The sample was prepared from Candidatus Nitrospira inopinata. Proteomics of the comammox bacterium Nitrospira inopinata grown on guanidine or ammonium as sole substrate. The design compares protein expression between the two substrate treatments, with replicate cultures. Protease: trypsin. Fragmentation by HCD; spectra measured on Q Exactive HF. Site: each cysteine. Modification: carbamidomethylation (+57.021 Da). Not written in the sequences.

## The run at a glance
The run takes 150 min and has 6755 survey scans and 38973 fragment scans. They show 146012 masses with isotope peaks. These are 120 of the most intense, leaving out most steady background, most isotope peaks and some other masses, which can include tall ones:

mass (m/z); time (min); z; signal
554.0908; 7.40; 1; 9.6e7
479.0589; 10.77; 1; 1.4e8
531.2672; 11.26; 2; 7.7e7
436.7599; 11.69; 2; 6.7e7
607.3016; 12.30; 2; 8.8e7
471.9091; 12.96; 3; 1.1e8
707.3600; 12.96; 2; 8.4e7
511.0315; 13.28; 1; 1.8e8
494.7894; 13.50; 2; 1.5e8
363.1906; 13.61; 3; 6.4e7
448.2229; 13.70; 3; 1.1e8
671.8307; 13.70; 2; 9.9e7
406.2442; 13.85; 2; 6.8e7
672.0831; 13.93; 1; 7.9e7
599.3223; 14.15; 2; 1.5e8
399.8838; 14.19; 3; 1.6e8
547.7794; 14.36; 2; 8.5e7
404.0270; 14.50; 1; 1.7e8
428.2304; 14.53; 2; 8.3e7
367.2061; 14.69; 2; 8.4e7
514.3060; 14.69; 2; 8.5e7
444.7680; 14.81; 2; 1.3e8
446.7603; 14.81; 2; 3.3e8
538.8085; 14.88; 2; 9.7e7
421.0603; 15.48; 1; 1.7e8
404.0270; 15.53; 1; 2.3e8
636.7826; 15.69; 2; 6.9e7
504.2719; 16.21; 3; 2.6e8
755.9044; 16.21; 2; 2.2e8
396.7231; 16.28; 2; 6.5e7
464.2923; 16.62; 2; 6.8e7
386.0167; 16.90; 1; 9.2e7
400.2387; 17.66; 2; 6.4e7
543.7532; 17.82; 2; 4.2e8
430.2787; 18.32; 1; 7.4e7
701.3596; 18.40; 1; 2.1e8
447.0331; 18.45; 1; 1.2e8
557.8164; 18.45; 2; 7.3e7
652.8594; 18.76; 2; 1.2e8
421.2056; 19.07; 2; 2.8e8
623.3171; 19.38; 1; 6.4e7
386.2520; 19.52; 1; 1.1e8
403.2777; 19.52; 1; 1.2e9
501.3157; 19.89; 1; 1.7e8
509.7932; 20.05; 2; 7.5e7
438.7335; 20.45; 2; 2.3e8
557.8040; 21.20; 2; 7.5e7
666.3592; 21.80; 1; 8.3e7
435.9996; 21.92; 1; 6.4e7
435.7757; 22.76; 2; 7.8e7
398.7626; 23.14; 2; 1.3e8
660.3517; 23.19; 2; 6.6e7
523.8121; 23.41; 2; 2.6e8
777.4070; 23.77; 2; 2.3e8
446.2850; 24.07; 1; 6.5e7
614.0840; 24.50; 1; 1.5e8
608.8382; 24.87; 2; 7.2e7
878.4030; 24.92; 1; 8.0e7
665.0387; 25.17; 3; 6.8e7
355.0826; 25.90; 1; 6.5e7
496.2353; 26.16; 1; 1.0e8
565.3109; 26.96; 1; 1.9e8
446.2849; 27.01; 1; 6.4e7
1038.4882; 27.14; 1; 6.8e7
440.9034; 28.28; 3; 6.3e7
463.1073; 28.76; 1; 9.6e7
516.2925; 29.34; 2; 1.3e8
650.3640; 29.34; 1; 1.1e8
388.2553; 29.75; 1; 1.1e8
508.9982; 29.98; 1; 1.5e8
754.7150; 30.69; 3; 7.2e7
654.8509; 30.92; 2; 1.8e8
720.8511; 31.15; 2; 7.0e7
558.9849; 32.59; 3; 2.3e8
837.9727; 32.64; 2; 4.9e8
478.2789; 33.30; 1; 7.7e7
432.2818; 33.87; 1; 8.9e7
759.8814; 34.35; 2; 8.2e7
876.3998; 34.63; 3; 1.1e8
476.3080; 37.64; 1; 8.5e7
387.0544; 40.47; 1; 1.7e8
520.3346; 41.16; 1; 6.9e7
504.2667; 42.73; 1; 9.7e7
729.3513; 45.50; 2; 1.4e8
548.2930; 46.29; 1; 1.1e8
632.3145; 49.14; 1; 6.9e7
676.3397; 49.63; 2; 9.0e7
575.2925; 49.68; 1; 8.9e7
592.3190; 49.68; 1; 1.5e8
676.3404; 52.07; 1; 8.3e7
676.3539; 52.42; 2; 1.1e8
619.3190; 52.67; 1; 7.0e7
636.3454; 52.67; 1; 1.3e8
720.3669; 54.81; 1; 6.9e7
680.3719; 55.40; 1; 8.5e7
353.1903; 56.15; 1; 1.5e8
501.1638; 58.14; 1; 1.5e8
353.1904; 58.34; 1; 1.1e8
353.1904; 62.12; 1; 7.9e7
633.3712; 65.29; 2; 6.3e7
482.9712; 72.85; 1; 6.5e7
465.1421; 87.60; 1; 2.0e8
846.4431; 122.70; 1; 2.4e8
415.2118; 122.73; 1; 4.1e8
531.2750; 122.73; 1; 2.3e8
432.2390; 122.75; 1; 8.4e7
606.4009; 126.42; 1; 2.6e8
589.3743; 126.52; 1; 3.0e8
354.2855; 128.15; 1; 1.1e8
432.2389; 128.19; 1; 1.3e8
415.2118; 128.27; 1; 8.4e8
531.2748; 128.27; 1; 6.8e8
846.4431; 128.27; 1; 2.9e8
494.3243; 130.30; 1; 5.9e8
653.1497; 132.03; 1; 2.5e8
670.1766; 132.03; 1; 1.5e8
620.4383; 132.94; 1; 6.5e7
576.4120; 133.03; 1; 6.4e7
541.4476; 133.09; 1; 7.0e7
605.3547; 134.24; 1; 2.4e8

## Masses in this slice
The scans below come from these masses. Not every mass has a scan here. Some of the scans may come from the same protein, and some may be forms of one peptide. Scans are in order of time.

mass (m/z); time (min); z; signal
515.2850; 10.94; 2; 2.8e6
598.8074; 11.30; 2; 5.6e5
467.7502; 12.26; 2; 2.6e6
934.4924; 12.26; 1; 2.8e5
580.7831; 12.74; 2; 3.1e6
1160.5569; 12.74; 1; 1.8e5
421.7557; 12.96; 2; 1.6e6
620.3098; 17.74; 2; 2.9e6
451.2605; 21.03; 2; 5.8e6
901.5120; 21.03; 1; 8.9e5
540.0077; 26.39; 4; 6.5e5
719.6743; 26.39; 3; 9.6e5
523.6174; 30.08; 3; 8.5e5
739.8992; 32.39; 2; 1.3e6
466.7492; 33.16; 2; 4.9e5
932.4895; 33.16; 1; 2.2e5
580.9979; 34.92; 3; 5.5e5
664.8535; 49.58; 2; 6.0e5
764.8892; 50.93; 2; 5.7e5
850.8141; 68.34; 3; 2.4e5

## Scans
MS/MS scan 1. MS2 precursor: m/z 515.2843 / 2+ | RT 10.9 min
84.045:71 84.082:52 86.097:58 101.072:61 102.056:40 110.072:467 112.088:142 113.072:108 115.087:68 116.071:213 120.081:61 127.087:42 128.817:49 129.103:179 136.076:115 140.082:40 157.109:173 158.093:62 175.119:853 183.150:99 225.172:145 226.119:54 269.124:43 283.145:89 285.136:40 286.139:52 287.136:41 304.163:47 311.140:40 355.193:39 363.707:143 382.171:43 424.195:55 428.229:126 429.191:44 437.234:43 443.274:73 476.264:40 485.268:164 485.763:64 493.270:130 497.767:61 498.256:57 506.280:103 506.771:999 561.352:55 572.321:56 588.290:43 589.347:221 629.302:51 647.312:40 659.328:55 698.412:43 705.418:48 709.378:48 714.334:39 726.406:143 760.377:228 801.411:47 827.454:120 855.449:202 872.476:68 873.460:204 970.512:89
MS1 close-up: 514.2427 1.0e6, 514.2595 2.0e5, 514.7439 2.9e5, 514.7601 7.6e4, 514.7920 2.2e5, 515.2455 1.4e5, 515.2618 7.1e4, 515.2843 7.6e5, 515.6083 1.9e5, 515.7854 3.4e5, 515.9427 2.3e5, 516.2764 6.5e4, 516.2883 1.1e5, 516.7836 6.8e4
Matched peaks: 175.119 [y1 +R]; 304.163 [y2 +E]; 588.290 [y4 +FH]; 659.328 [y5 +A]; 760.377 [y6 +T]; 873.460 [y7 +I]; 437.234 [y7 2+]; 589.347 [b5]; 726.406 [b6 +H]; 363.707 [b6 2+]; 855.449 [b7 +E]; 428.229 [b7 2+]; 157.109 [y1-H2O]; 158.093 [y1-NH3]; 287.136 [y2-NH3]; 424.195 [y3-NH3]; 286.139 [y4-NH3 2+]; 572.321 [b5-NH3]; 709.378 [b6-NH3]; 355.193 [b6-NH3 2+]; 561.352 [a5]; 698.412 [a6]; 827.454 [a7]; 506.280 [precursor-H2O 2+]; 506.771 [precursor-NH3 2+]; 285.136 [int FH]; 84.045 [immonium E-H2O]; 86.097 [immonium L/I]; 102.056 [immonium E]; 110.072 [immonium H]; 112.088 [immonium R-NH3]; 120.081 [immonium F]
Call: RITAFHER, 99%

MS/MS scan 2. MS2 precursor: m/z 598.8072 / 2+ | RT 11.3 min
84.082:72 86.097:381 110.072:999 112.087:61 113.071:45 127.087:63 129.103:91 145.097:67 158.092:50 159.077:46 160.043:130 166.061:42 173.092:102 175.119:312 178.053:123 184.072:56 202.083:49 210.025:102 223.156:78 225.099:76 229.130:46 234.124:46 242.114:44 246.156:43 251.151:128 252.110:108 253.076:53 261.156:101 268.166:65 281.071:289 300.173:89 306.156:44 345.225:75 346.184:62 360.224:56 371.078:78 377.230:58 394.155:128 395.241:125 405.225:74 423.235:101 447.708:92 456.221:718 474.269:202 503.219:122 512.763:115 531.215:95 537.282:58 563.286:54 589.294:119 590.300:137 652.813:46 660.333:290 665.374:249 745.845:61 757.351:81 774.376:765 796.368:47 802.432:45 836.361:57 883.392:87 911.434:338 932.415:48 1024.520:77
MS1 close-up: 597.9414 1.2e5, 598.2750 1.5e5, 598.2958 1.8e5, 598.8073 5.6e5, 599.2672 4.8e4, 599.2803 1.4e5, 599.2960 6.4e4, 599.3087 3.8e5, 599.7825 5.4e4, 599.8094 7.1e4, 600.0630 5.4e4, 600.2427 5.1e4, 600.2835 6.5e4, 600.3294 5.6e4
Matched peaks: 175.119 [y1 +R]; 246.156 [y2 +A]; 345.225 [y3 +V]; 474.269 [y4 +E]; 589.294 [y5 +D]; 660.333 [y6 +A]; 774.376 [y7 +N]; 911.434 [y8 +H]; 456.221 [y8 2+]; 1024.520 [y9 +L]; 512.763 [y9 2+]; 563.286 [y10 2+ +T]; 173.092 [b2 +AT]; 423.235 [b4 +LH]; 537.282 [b5 +N]; 158.092 [y1-NH3]; 229.130 [y2-NH3]; 757.351 [y7-NH3]; 447.708 [y8-NH3 2+]; 268.166 [b3-H2O]; 405.225 [b4-H2O]; 145.097 [a2]; 395.241 [a4]; 223.156 [int LH-CO]; 251.151 [int LH]; 252.110 [int HN]; 86.097 [immonium L/I]; 110.072 [immonium H]; 112.087 [immonium R-NH3]
Call: ATLHNADEVAR, 99%

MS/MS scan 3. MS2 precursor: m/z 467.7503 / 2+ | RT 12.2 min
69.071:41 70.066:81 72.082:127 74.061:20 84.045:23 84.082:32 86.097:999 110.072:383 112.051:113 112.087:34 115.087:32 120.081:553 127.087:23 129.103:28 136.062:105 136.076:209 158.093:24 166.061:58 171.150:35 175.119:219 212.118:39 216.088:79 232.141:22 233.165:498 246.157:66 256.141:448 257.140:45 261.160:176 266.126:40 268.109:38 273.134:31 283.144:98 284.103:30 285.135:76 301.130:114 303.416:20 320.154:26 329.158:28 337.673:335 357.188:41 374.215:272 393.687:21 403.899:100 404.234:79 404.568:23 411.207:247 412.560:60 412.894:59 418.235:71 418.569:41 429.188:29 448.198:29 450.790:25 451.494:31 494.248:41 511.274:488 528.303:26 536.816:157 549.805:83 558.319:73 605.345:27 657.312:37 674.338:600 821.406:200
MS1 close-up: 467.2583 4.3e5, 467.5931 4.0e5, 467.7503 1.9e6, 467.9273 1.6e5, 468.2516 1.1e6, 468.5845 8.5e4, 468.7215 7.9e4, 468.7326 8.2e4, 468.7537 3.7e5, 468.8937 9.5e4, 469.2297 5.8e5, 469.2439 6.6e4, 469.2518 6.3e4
Matched peaks: 175.119 [y1 +R]; 246.157 [y2 +A]; 374.215 [y3 +Q]; 511.274 [y4 +H]; 256.141 [y4 2+]; 674.338 [y5 +Y]; 337.673 [y5 2+]; 821.406 [y6 +F]; 411.207 [y6 2+]; 261.160 [b2 +IF]; 158.093 [y1-NH3]; 357.188 [y3-NH3]; 494.248 [y4-NH3]; 657.312 [y5-NH3]; 329.158 [y5-NH3 2+]; 233.165 [a2]; 266.126 [int HQ]; 273.134 [int YH-CO]; 301.130 [int YH]; 429.188 [int YHQ]; 448.198 [int FYH]; 84.045 [immonium Q-NH3]; 86.097 [immonium L/I]; 110.072 [immonium H]; 112.087 [immonium R-NH3]; 120.081 [immonium F]; 136.076 [immonium Y]
Call: IFYHQAR, 99%

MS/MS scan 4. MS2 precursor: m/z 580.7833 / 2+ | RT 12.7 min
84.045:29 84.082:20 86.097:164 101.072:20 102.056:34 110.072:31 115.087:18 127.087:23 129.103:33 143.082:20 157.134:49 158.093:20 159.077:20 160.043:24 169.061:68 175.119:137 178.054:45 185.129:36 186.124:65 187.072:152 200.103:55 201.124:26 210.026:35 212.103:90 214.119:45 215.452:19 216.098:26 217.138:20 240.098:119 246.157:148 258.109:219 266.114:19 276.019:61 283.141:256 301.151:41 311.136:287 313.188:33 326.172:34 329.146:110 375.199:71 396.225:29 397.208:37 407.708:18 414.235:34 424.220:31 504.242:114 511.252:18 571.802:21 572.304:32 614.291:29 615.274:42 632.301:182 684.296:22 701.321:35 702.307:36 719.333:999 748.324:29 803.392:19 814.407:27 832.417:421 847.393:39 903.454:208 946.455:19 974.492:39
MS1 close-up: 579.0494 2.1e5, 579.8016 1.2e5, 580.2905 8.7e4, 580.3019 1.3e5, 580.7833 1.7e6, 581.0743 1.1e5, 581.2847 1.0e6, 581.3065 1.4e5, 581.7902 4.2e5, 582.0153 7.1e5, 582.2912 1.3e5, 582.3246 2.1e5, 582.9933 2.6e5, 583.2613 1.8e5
Matched peaks: 175.119 [y1 +R]; 246.157 [y2 +A]; 375.199 [y3 +E]; 504.242 [y4 +E]; 632.301 [y5 +Q]; 719.333 [y6 +S]; 832.417 [y7 +L]; 903.454 [y8 +A]; 974.492 [y9 +A]; 187.072 [b2 +EG]; 258.109 [b3 +A]; 329.146 [b4 +A]; 158.093 [y1-NH3]; 614.291 [y5-H2O]; 615.274 [y5-NH3]; 701.321 [y6-H2O]; 702.307 [y6-NH3]; 814.407 [y7-H2O]; 407.708 [y7-H2O 2+]; 169.061 [b2-H2O]; 240.098 [b3-H2O]; 311.136 [b4-H2O]; 424.220 [b5-H2O]; 511.252 [b6-H2O]; 102.056 [a1]; 159.077 [a2]; 301.151 [a4]; 115.087 [int AA-CO]; 143.082 [int AA]; 157.134 [int AL-CO]; 185.129 [int AL]; 200.103 [int GAA]; 201.124 [int LS]; 216.098 [int SQ]; 313.188 [int GAAL]; 84.045 [immonium E-H2O]; 86.097 [immonium L/I]; 101.072 [immonium Q]
Call: EGAALSQEEAR, 99%

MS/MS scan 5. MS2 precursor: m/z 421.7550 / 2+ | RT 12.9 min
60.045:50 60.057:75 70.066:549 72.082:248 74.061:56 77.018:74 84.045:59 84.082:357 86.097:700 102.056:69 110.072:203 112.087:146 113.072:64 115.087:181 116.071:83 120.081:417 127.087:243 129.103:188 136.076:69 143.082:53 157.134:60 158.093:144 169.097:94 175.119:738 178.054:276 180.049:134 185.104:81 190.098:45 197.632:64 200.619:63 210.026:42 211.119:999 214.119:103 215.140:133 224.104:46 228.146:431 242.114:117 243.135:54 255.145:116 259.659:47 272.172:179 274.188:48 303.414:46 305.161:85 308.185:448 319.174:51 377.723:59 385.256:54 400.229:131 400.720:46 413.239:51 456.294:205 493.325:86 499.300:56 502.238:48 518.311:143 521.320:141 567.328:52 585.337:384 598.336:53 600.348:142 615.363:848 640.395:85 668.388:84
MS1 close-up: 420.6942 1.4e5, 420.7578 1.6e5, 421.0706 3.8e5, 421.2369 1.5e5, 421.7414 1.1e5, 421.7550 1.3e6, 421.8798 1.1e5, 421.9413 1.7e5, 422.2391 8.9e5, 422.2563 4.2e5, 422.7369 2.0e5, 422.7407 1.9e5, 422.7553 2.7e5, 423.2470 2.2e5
Matched peaks: 175.119 [y1 +R]; 518.311 [y4 +PVF]; 259.659 [y4 2+]; 615.363 [y5 +P]; 308.185 [y5 2+]; 228.146 [b2 +AR]; 521.320 [b5 +PPV]; 668.388 [b6 +F]; 158.093 [y1-NH3]; 305.161 [y2-NH3]; 598.336 [y5-NH3]; 377.723 [y6-NH3 2+]; 211.119 [b2-NH3]; 493.325 [a5]; 640.395 [a6]; 413.239 [precursor-NH3 2+]; 70.066 [immonium P]; 72.082 [immonium V]; 112.087 [immonium R-NH3]; 120.081 [immonium F]
Call: ARPPVFR, 25%

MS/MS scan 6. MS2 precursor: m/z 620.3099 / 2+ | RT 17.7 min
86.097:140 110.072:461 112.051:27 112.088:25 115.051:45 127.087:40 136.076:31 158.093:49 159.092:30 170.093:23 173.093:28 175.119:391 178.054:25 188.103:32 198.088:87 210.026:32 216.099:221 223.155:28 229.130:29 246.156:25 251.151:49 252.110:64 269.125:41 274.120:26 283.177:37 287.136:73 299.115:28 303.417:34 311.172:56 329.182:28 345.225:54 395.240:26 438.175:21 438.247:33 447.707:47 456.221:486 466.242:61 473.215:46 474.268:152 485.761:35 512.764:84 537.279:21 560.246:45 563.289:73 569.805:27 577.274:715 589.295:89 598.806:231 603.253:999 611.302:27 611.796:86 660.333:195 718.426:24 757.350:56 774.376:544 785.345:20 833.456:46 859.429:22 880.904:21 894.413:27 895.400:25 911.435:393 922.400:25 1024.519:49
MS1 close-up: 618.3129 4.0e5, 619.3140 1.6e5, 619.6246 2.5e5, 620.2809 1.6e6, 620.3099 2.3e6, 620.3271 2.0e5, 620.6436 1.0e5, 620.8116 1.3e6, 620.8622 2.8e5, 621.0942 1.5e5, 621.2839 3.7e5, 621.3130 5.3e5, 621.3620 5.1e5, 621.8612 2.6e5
Against scan 2, this peptide measures about 43.01 Da heavier. Shared peaks include scan 2's y5, y6, y7, y8, y8 2+, y9, y9 2+ and y10 2+. Moved by the same mass: that scan's b2 to 216.099, b4 to 466.242.
Matched peaks: 175.119 [y1 +R]; 246.156 [y2 +A]; 345.225 [y3 +V]; 474.268 [y4 +E]; 589.295 [y5 +D]; 660.333 [y6 +A]; 774.376 [y7 +N]; 911.435 [y8 +H]; 456.221 [y8 2+]; 1024.519 [y9 +L]; 512.764 [y9 2+]; 563.289 [y10 2+ +T]; 115.051 [b1 +(+43.01)-A]; 216.099 [b2 +T]; 329.182 [b3 +L]; 466.242 [b4 +H]; 895.400 [b8]; 158.093 [y1-NH3]; 229.130 [y2-NH3]; 757.350 [y7-NH3]; 894.413 [y8-NH3]; 447.707 [y8-NH3 2+]; 198.088 [b2-H2O]; 311.172 [b3-H2O]; 188.103 [a2]; 438.247 [a4]; 611.302 [precursor-H2O 2+]; 611.796 [precursor-NH3 2+]; 223.155 [int LH-CO]; 251.151 [int LH]; 252.110 [int HN]; 438.175 [int HNAD]; 86.097 [immonium L/I]; 110.072 [immonium H]; 112.088 [immonium R-NH3]
Call: (+43.01)-ATLHNADEVAR, 85%

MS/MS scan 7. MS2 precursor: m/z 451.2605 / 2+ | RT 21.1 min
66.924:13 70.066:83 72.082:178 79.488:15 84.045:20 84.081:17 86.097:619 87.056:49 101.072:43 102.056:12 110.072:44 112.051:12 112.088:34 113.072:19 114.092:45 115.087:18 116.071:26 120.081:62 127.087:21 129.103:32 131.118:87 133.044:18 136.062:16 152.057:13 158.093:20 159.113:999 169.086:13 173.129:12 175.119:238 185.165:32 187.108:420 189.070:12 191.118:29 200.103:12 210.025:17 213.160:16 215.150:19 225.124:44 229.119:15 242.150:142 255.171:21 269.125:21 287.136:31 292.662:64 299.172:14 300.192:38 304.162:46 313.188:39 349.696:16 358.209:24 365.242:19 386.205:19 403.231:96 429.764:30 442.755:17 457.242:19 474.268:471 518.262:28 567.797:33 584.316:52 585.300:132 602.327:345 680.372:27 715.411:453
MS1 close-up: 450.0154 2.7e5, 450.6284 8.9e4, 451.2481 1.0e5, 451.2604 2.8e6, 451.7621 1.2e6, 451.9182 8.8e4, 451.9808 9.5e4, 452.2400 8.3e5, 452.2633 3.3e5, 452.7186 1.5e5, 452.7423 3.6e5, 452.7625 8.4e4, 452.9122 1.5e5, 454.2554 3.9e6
Matched peaks: 175.119 [y1 +R]; 304.162 [y2 +E]; 403.231 [y3 +V]; 474.268 [y4 +A]; 602.327 [y5 +Q]; 715.411 [y6 +L]; 358.209 [y6 2+]; 187.108 [b2 +SV]; 300.192 [b3 +L]; 158.093 [y1-NH3]; 287.136 [y2-NH3]; 386.205 [y3-NH3]; 457.242 [y4-NH3]; 584.316 [y5-H2O]; 585.300 [y5-NH3]; 292.662 [y5-H2O 2+]; 349.696 [y6-NH3 2+]; 159.113 [a2]; 185.165 [int VL-CO]; 200.103 [int QA]; 213.160 [int VL]; 229.119 [int VE]; 242.150 [int LQ]; 299.172 [int QAV]; 313.188 [int LQA]; 72.082 [immonium V]; 84.045 [immonium E-H2O]; 86.097 [immonium L/I]; 101.072 [immonium Q]; 102.056 [immonium E]; 112.088 [immonium R-NH3]
Call: SVLQAVER, 99%

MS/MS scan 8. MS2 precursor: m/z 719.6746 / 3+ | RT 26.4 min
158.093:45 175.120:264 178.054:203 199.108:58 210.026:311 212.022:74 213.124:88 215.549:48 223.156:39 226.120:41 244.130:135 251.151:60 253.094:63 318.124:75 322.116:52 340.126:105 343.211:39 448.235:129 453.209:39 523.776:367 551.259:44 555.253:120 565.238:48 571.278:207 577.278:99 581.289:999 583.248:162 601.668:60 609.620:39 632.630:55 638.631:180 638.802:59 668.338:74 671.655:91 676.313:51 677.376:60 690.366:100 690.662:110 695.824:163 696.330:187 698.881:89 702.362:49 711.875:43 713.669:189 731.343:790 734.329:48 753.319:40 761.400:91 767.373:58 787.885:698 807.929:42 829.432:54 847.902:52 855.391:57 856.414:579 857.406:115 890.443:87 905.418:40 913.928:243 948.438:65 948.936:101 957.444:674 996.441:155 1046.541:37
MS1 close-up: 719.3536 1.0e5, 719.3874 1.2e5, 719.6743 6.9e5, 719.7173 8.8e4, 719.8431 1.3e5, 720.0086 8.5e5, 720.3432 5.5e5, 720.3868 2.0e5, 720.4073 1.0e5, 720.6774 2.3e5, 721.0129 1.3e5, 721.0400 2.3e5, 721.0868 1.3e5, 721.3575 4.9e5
Matched peaks: 175.120 [y1 +R]; 448.235 [y3 +LC]; 577.278 [y4 +E]; 690.366 [y5 +I]; 761.400 [y6 +A]; 890.443 [y7 +E]; 1046.541 [y8 +R]; 523.776 [y8 2+]; 581.289 [y9 2+ +D]; 638.802 [y10 2+ +D]; 695.824 [y11 2+ +N]; 731.343 [y12 2+ +A]; 787.885 [y13 2+ +L]; 856.414 [y14 2+ +H]; 913.928 [y15 2+ +D]; 957.444 [y16 2+ +S]; 638.631 [y16 3+]; 671.655 [y17 3+ +V]; 690.662 [y18 3+ +G]; 244.130 [b3 +SGV]; 583.248 [b6 +SDH]; 696.330 [b7 +L]; 767.373 [b8 +A]; 996.441 [b10 +ND]; 734.329 [b14 2+]; 855.391 [b16 2+ +IE]; 158.093 [y1-NH3]; 318.124 [y2-NH3]; 847.902 [y14-NH3 2+]; 905.418 [y15-NH3 2+]; 948.438 [y16-H2O 2+]; 948.936 [y16-NH3 2+]; 226.120 [b3-H2O]; 565.238 [b6-H2O]; 555.253 [a6]; 668.338 [a7]; 713.669 [precursor-H2O 3+]; 223.156 [int HL-CO]; 251.151 [int HL]; 253.094 [int DH]; 322.116 [int SDH-H2O]; 340.126 [int SDH]; 453.209 [int SDHL]
Call: SGVSDHLANDDREAIELCR, 99%

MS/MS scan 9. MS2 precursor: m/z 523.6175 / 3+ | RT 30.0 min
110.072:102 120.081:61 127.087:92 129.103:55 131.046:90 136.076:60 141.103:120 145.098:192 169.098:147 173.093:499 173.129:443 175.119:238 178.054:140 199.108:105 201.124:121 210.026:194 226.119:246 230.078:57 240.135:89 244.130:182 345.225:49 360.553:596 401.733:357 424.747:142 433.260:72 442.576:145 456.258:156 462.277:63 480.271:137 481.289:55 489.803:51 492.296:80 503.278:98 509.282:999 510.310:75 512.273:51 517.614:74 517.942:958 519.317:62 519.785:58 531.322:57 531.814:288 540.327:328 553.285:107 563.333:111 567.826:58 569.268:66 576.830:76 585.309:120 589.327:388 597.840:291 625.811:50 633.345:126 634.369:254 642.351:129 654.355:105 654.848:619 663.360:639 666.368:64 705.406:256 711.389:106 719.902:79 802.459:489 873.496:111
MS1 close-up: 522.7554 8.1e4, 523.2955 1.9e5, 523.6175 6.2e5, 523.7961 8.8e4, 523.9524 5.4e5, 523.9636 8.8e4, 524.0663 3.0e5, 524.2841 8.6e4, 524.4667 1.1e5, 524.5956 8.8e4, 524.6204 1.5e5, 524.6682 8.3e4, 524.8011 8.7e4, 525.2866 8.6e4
Matched peaks: 175.119 [y1 +R]; 456.258 [y4 +PSP]; 433.260 [y7 2+ +PRR]; 489.803 [y8 2+ +L]; 540.327 [y9 2+ +T]; 597.840 [y10 2+ +D]; 663.360 [y11 2+ +M]; 442.576 [y11 3+]; 719.902 [y12 2+ +I]; 480.271 [y12 3+]; 131.046 [b1 +(+43.01)-S]; 244.130 [b2 +I]; 424.747 [y7-NH3 2+]; 481.289 [y8-NH3 2+]; 531.322 [y9-H2O 2+]; 531.814 [y9-NH3 2+]; 589.327 [y10-NH3 2+]; 654.355 [y11-H2O 2+]; 654.848 [y11-NH3 2+]; 711.389 [y12-NH3 2+]; 226.119 [b2-H2O]; 517.614 [precursor-H2O 3+]; 517.942 [precursor-NH3 3+]
Call: (+43.01)-SIMDTLPRRPSPR, 85%

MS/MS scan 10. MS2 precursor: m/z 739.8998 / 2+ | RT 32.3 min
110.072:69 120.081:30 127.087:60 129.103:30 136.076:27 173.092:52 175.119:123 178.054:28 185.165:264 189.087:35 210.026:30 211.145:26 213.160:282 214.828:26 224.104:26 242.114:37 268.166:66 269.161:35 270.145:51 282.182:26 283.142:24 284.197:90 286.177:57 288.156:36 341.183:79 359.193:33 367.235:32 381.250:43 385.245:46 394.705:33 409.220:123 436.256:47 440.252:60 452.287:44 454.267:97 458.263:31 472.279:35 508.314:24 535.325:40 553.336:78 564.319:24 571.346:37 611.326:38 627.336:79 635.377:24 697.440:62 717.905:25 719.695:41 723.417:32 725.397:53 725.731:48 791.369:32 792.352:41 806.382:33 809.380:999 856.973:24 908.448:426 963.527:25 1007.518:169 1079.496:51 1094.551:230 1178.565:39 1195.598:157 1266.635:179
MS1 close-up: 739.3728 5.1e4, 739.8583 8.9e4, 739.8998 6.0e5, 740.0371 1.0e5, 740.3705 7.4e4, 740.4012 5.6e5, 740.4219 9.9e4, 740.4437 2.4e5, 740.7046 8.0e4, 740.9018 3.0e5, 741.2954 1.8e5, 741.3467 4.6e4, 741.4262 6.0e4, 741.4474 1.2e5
Matched peaks: 175.119 [y1 +R]; 409.220 [y3 +AY]; 809.380 [y7]; 908.448 [y8 +V]; 1007.518 [y9 +V]; 1094.551 [y10 +S]; 1195.598 [y11 +T]; 1266.635 [y12 +A]; 213.160 [b2 +VL]; 284.197 [b3 +A]; 385.245 [b4 +T]; 472.279 [b5 +S]; 571.346 [b6 +V]; 791.369 [y7-H2O]; 792.352 [y7-NH3]; 1178.565 [y11-NH3]; 367.235 [b4-H2O]; 454.267 [b5-H2O]; 553.336 [b6-H2O]; 185.165 [a2]; 173.092 [int AT]; 189.087 [int TS]; 268.166 [int LAT-H2O]; 270.145 [int TSV-H2O]; 286.177 [int LAT]; 288.156 [int TSV]; 359.193 [int ATSV]; 136.076 [immonium Y]
Call: VLATSVVPTSDAYR, 99%

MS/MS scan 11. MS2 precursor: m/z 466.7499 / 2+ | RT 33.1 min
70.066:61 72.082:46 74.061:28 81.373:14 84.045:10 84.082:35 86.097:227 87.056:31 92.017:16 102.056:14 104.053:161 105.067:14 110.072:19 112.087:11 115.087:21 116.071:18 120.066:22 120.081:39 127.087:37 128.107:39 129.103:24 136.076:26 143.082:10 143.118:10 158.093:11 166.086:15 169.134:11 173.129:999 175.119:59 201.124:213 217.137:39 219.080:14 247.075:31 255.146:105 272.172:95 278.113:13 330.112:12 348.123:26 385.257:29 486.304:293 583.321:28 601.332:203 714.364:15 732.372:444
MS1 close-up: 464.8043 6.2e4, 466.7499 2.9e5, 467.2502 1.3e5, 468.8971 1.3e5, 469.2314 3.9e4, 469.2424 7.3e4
Matched peaks: 175.119 [y1 +R]; 272.172 [y2 +P]; 385.257 [y3 +L]; 486.304 [y4 +T]; 601.332 [y5 +D]; 732.372 [y6 +M]; 201.124 [b2 +SI]; 158.093 [y1-NH3]; 255.146 [y2-NH3]; 583.321 [y5-H2O]; 714.364 [y6-H2O]; 173.129 [a2]; 219.080 [int MD-CO]; 247.075 [int MD]; 330.112 [int MDT-H2O]; 348.123 [int MDT]; 70.066 [immonium P]; 74.061 [immonium T]; 86.097 [immonium L/I]; 104.053 [immonium M]; 112.087 [immonium R-NH3]
Call: SIMDTLPR, 98%

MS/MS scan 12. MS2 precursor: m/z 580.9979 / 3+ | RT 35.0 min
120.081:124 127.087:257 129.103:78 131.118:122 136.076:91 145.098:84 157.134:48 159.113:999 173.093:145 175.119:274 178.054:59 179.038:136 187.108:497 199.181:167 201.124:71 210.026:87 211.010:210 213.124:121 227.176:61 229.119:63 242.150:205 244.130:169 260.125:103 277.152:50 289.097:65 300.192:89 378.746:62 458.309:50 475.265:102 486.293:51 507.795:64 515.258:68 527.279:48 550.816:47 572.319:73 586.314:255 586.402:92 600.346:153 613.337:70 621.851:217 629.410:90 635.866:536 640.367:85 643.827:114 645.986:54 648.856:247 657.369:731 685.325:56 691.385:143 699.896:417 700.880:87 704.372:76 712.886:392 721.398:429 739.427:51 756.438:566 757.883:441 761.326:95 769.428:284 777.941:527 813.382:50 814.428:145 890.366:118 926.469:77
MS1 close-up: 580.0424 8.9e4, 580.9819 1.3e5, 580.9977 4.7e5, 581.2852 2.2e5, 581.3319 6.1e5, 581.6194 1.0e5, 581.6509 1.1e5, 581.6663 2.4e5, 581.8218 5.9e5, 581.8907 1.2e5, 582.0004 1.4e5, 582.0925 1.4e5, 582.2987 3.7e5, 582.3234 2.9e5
Against scan 7, the neutral mass is about 839.47 Da heavier. Shared peaks include that scan's b2, b3 and y1. Moved by the same mass, divided by the ion's charge: that scan's y6 2+ to 777.941 (y14 2+ here).
Matched peaks: 175.119 [y1 +R]; 458.309 [y4 +AVL]; 629.410 [y5 +K(+43.01)]; 507.795 [y9 2+]; 572.319 [y10 2+ +E]; 621.851 [y11 2+ +V]; 657.369 [y12 2+ +A]; 721.398 [y13 2+ +Q]; 777.941 [y14 2+ +L]; 187.108 [b2 +SV]; 300.192 [b3 +L]; 613.337 [y11-NH3 2+]; 648.856 [y12-NH3 2+]; 712.886 [y13-NH3 2+]; 769.428 [y14-NH3 2+]; 159.113 [a2]; 201.124 [int VE-CO]; 229.119 [int VE]; 242.150 [int LQ]
Call: SVLQAVERGGDK(+43.01)AVLR, 75%

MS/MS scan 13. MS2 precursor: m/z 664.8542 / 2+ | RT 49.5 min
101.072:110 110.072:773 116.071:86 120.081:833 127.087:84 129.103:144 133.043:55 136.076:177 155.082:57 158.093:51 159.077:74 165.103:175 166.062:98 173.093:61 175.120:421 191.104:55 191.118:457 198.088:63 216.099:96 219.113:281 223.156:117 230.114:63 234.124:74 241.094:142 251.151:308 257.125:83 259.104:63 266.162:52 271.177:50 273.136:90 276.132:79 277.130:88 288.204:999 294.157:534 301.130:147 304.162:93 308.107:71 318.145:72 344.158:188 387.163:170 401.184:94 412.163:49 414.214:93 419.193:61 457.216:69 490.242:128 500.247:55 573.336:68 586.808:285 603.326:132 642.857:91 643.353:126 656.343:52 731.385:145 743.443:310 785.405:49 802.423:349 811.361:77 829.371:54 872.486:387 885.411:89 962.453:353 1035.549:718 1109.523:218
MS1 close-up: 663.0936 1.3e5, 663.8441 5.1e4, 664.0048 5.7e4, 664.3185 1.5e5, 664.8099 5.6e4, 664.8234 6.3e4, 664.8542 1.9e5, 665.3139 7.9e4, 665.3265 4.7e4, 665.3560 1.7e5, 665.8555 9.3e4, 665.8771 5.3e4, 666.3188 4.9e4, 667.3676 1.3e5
Matched peaks: 175.120 [y1 +R]; 288.204 [y2 +L]; 573.336 [y5 +VAD]; 743.443 [y7 +GL]; 872.486 [y8 +E]; 1035.549 [y9 +Y]; 586.808 [y10 2+ +H]; 294.157 [b2 +(+43.01)-LH]; 457.216 [b3 +Y]; 158.093 [y1-NH3]; 271.177 [y2-NH3]; 129.103 [a1]; 266.162 [a2]; 656.343 [precursor-NH3 2+]; 273.136 [int HY-CO]; 301.130 [int HY]; 110.072 [immonium H]; 136.076 [immonium Y]
Call: (+43.01)-LHYEGLVADLR, 85%

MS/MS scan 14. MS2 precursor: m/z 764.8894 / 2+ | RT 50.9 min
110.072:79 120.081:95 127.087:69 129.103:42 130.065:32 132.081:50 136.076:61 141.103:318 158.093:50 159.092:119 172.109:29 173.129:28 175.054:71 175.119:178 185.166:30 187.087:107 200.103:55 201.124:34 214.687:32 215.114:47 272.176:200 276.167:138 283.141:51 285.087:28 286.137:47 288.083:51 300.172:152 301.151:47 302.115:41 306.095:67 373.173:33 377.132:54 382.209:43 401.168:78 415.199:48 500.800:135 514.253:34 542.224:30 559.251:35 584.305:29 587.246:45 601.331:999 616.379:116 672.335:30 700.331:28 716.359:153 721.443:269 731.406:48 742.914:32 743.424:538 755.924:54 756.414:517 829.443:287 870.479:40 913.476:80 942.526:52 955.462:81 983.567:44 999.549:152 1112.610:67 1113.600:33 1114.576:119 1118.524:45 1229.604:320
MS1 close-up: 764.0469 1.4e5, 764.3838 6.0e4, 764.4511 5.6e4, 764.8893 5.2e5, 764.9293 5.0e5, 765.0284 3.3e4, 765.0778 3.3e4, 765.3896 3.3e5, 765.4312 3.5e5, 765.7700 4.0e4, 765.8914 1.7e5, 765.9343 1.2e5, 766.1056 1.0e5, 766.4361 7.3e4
Matched peaks: 175.119 [y1 +R]; 276.167 [y2 +T]; 601.331 [y5 +PVE]; 716.359 [y6 +D]; 829.443 [y7 +I]; 942.526 [y8 +I]; 999.549 [y9 +G]; 1114.576 [y10 +D]; 1229.604 [y11 +D]; 300.172 [b2 +LW]; 415.199 [b3 +D]; 587.246 [b5 +DG]; 700.331 [b6 +I]; 158.093 [y1-NH3]; 584.305 [y5-NH3]; 272.176 [a2]; 559.251 [a5]; 672.335 [a6]; 288.083 [int DDG]; 302.115 [int WD]; 401.168 [int DDGI]; 159.092 [immonium W]
Call: LWDDGIIDPVETR, 99%

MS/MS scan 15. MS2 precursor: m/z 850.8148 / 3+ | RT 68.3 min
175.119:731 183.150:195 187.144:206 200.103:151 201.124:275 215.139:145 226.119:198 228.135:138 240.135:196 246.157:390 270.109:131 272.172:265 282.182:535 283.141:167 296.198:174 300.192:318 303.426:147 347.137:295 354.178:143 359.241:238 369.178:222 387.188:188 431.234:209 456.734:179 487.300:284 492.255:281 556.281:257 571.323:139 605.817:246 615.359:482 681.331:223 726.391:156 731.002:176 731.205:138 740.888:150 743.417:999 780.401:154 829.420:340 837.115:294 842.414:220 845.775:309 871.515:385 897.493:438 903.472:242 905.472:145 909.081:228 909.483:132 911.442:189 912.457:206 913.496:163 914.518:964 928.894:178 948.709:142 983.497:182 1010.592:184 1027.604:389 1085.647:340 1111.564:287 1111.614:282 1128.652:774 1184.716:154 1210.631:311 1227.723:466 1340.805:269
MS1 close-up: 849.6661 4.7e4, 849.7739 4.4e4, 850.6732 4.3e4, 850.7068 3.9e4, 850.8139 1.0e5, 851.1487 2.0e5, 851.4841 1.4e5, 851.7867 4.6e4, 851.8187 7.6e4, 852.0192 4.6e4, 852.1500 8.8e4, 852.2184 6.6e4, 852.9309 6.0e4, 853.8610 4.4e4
Matched peaks: 175.119 [y1 +R]; 246.157 [y2 +A]; 359.241 [y3 +L]; 487.300 [y4 +Q]; 615.359 [y5 +Q]; 743.417 [y6 +Q]; 914.518 [y7 +K(+43.01)]; 1027.604 [y8 +I]; 1128.652 [y9 +T]; 1227.723 [y10 +V]; 1340.805 [y11 +L]; 201.124 [b2 +IS]; 300.192 [b3 +V]; 431.234 [b4 +M]; 912.457 [b9]; 983.497 [b10 +A]; 1111.564 [b11 +Q]; 1210.631 [b12 +V]; 726.391 [y6-NH3]; 897.493 [y7-NH3]; 1111.614 [y9-NH3]; 282.182 [b3-H2O]; 187.144 [int TI-CO]; 200.103 [int QA]; 215.139 [int TI]; 226.119 [int PQ]; 228.135 [int QV]; 283.141 [int GPQ]; 354.178 [int PQQ]; 556.281 [int K(+43.01)QQQ]
Call: ISVMGPQQAAQVLVTIK(+43.01)QQQLAR, 90%

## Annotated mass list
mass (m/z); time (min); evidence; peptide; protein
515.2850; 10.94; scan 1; RITAFHER; hisD
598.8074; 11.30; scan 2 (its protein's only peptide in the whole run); ATLHNADEVAR; ligA (rests on one peptide)
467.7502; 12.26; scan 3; IFYHQAR; pccB
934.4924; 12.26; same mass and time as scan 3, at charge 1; IFYHQAR; pccB
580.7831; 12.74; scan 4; EGAALSQEEAR; pccB
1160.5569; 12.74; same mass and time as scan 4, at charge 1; EGAALSQEEAR; pccB
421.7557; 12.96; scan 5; ARPPVFR (only a guess); pccB, if the peptide is right
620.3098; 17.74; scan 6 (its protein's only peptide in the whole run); (+43.01)-ATLHNADEVAR; ligA (rests on one peptide)
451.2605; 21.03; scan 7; SVLQAVER; hisD
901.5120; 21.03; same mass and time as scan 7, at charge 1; SVLQAVER; hisD
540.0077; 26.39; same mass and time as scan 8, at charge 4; SGVSDHLANDDREAIELCR; pccB
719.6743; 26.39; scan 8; SGVSDHLANDDREAIELCR; pccB
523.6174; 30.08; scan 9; (+43.01)-SIMDTLPRRPSPR; pccB
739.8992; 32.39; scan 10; VLATSVVPTSDAYR; pccB
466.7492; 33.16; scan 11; SIMDTLPR; pccB
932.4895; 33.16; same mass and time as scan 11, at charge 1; SIMDTLPR; pccB
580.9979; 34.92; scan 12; SVLQAVERGGDK(+43.01)AVLR (uncertain); hisD, if the peptide is right
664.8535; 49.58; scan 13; (+43.01)-LHYEGLVADLR; pccB
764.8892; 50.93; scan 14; LWDDGIIDPVETR; pccB
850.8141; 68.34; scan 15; ISVMGPQQAAQVLVTIK(+43.01)QQQLAR; pccB

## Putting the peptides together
- Scans 1 and 7: 2 peptides of Histidinol dehydrogenase (hisD, A0A0S4KP49, Candidatus Nitrospira). These scans cover residues 35-42 and 93-100 of its 427 residues. Scan 12 may belong here too.
- Scans 3, 4, 8, 9, 10, 11, 13, 14 and 15: 9 peptides of Propionyl-CoA carboxylase (pccB, A0A0S4KN96, Candidatus Nitrospira). These scans cover residues 3-16, 20-30, 166-172, 242-273, 440-473 and 496-508 of its 533 residues. Scan 5 may belong here too.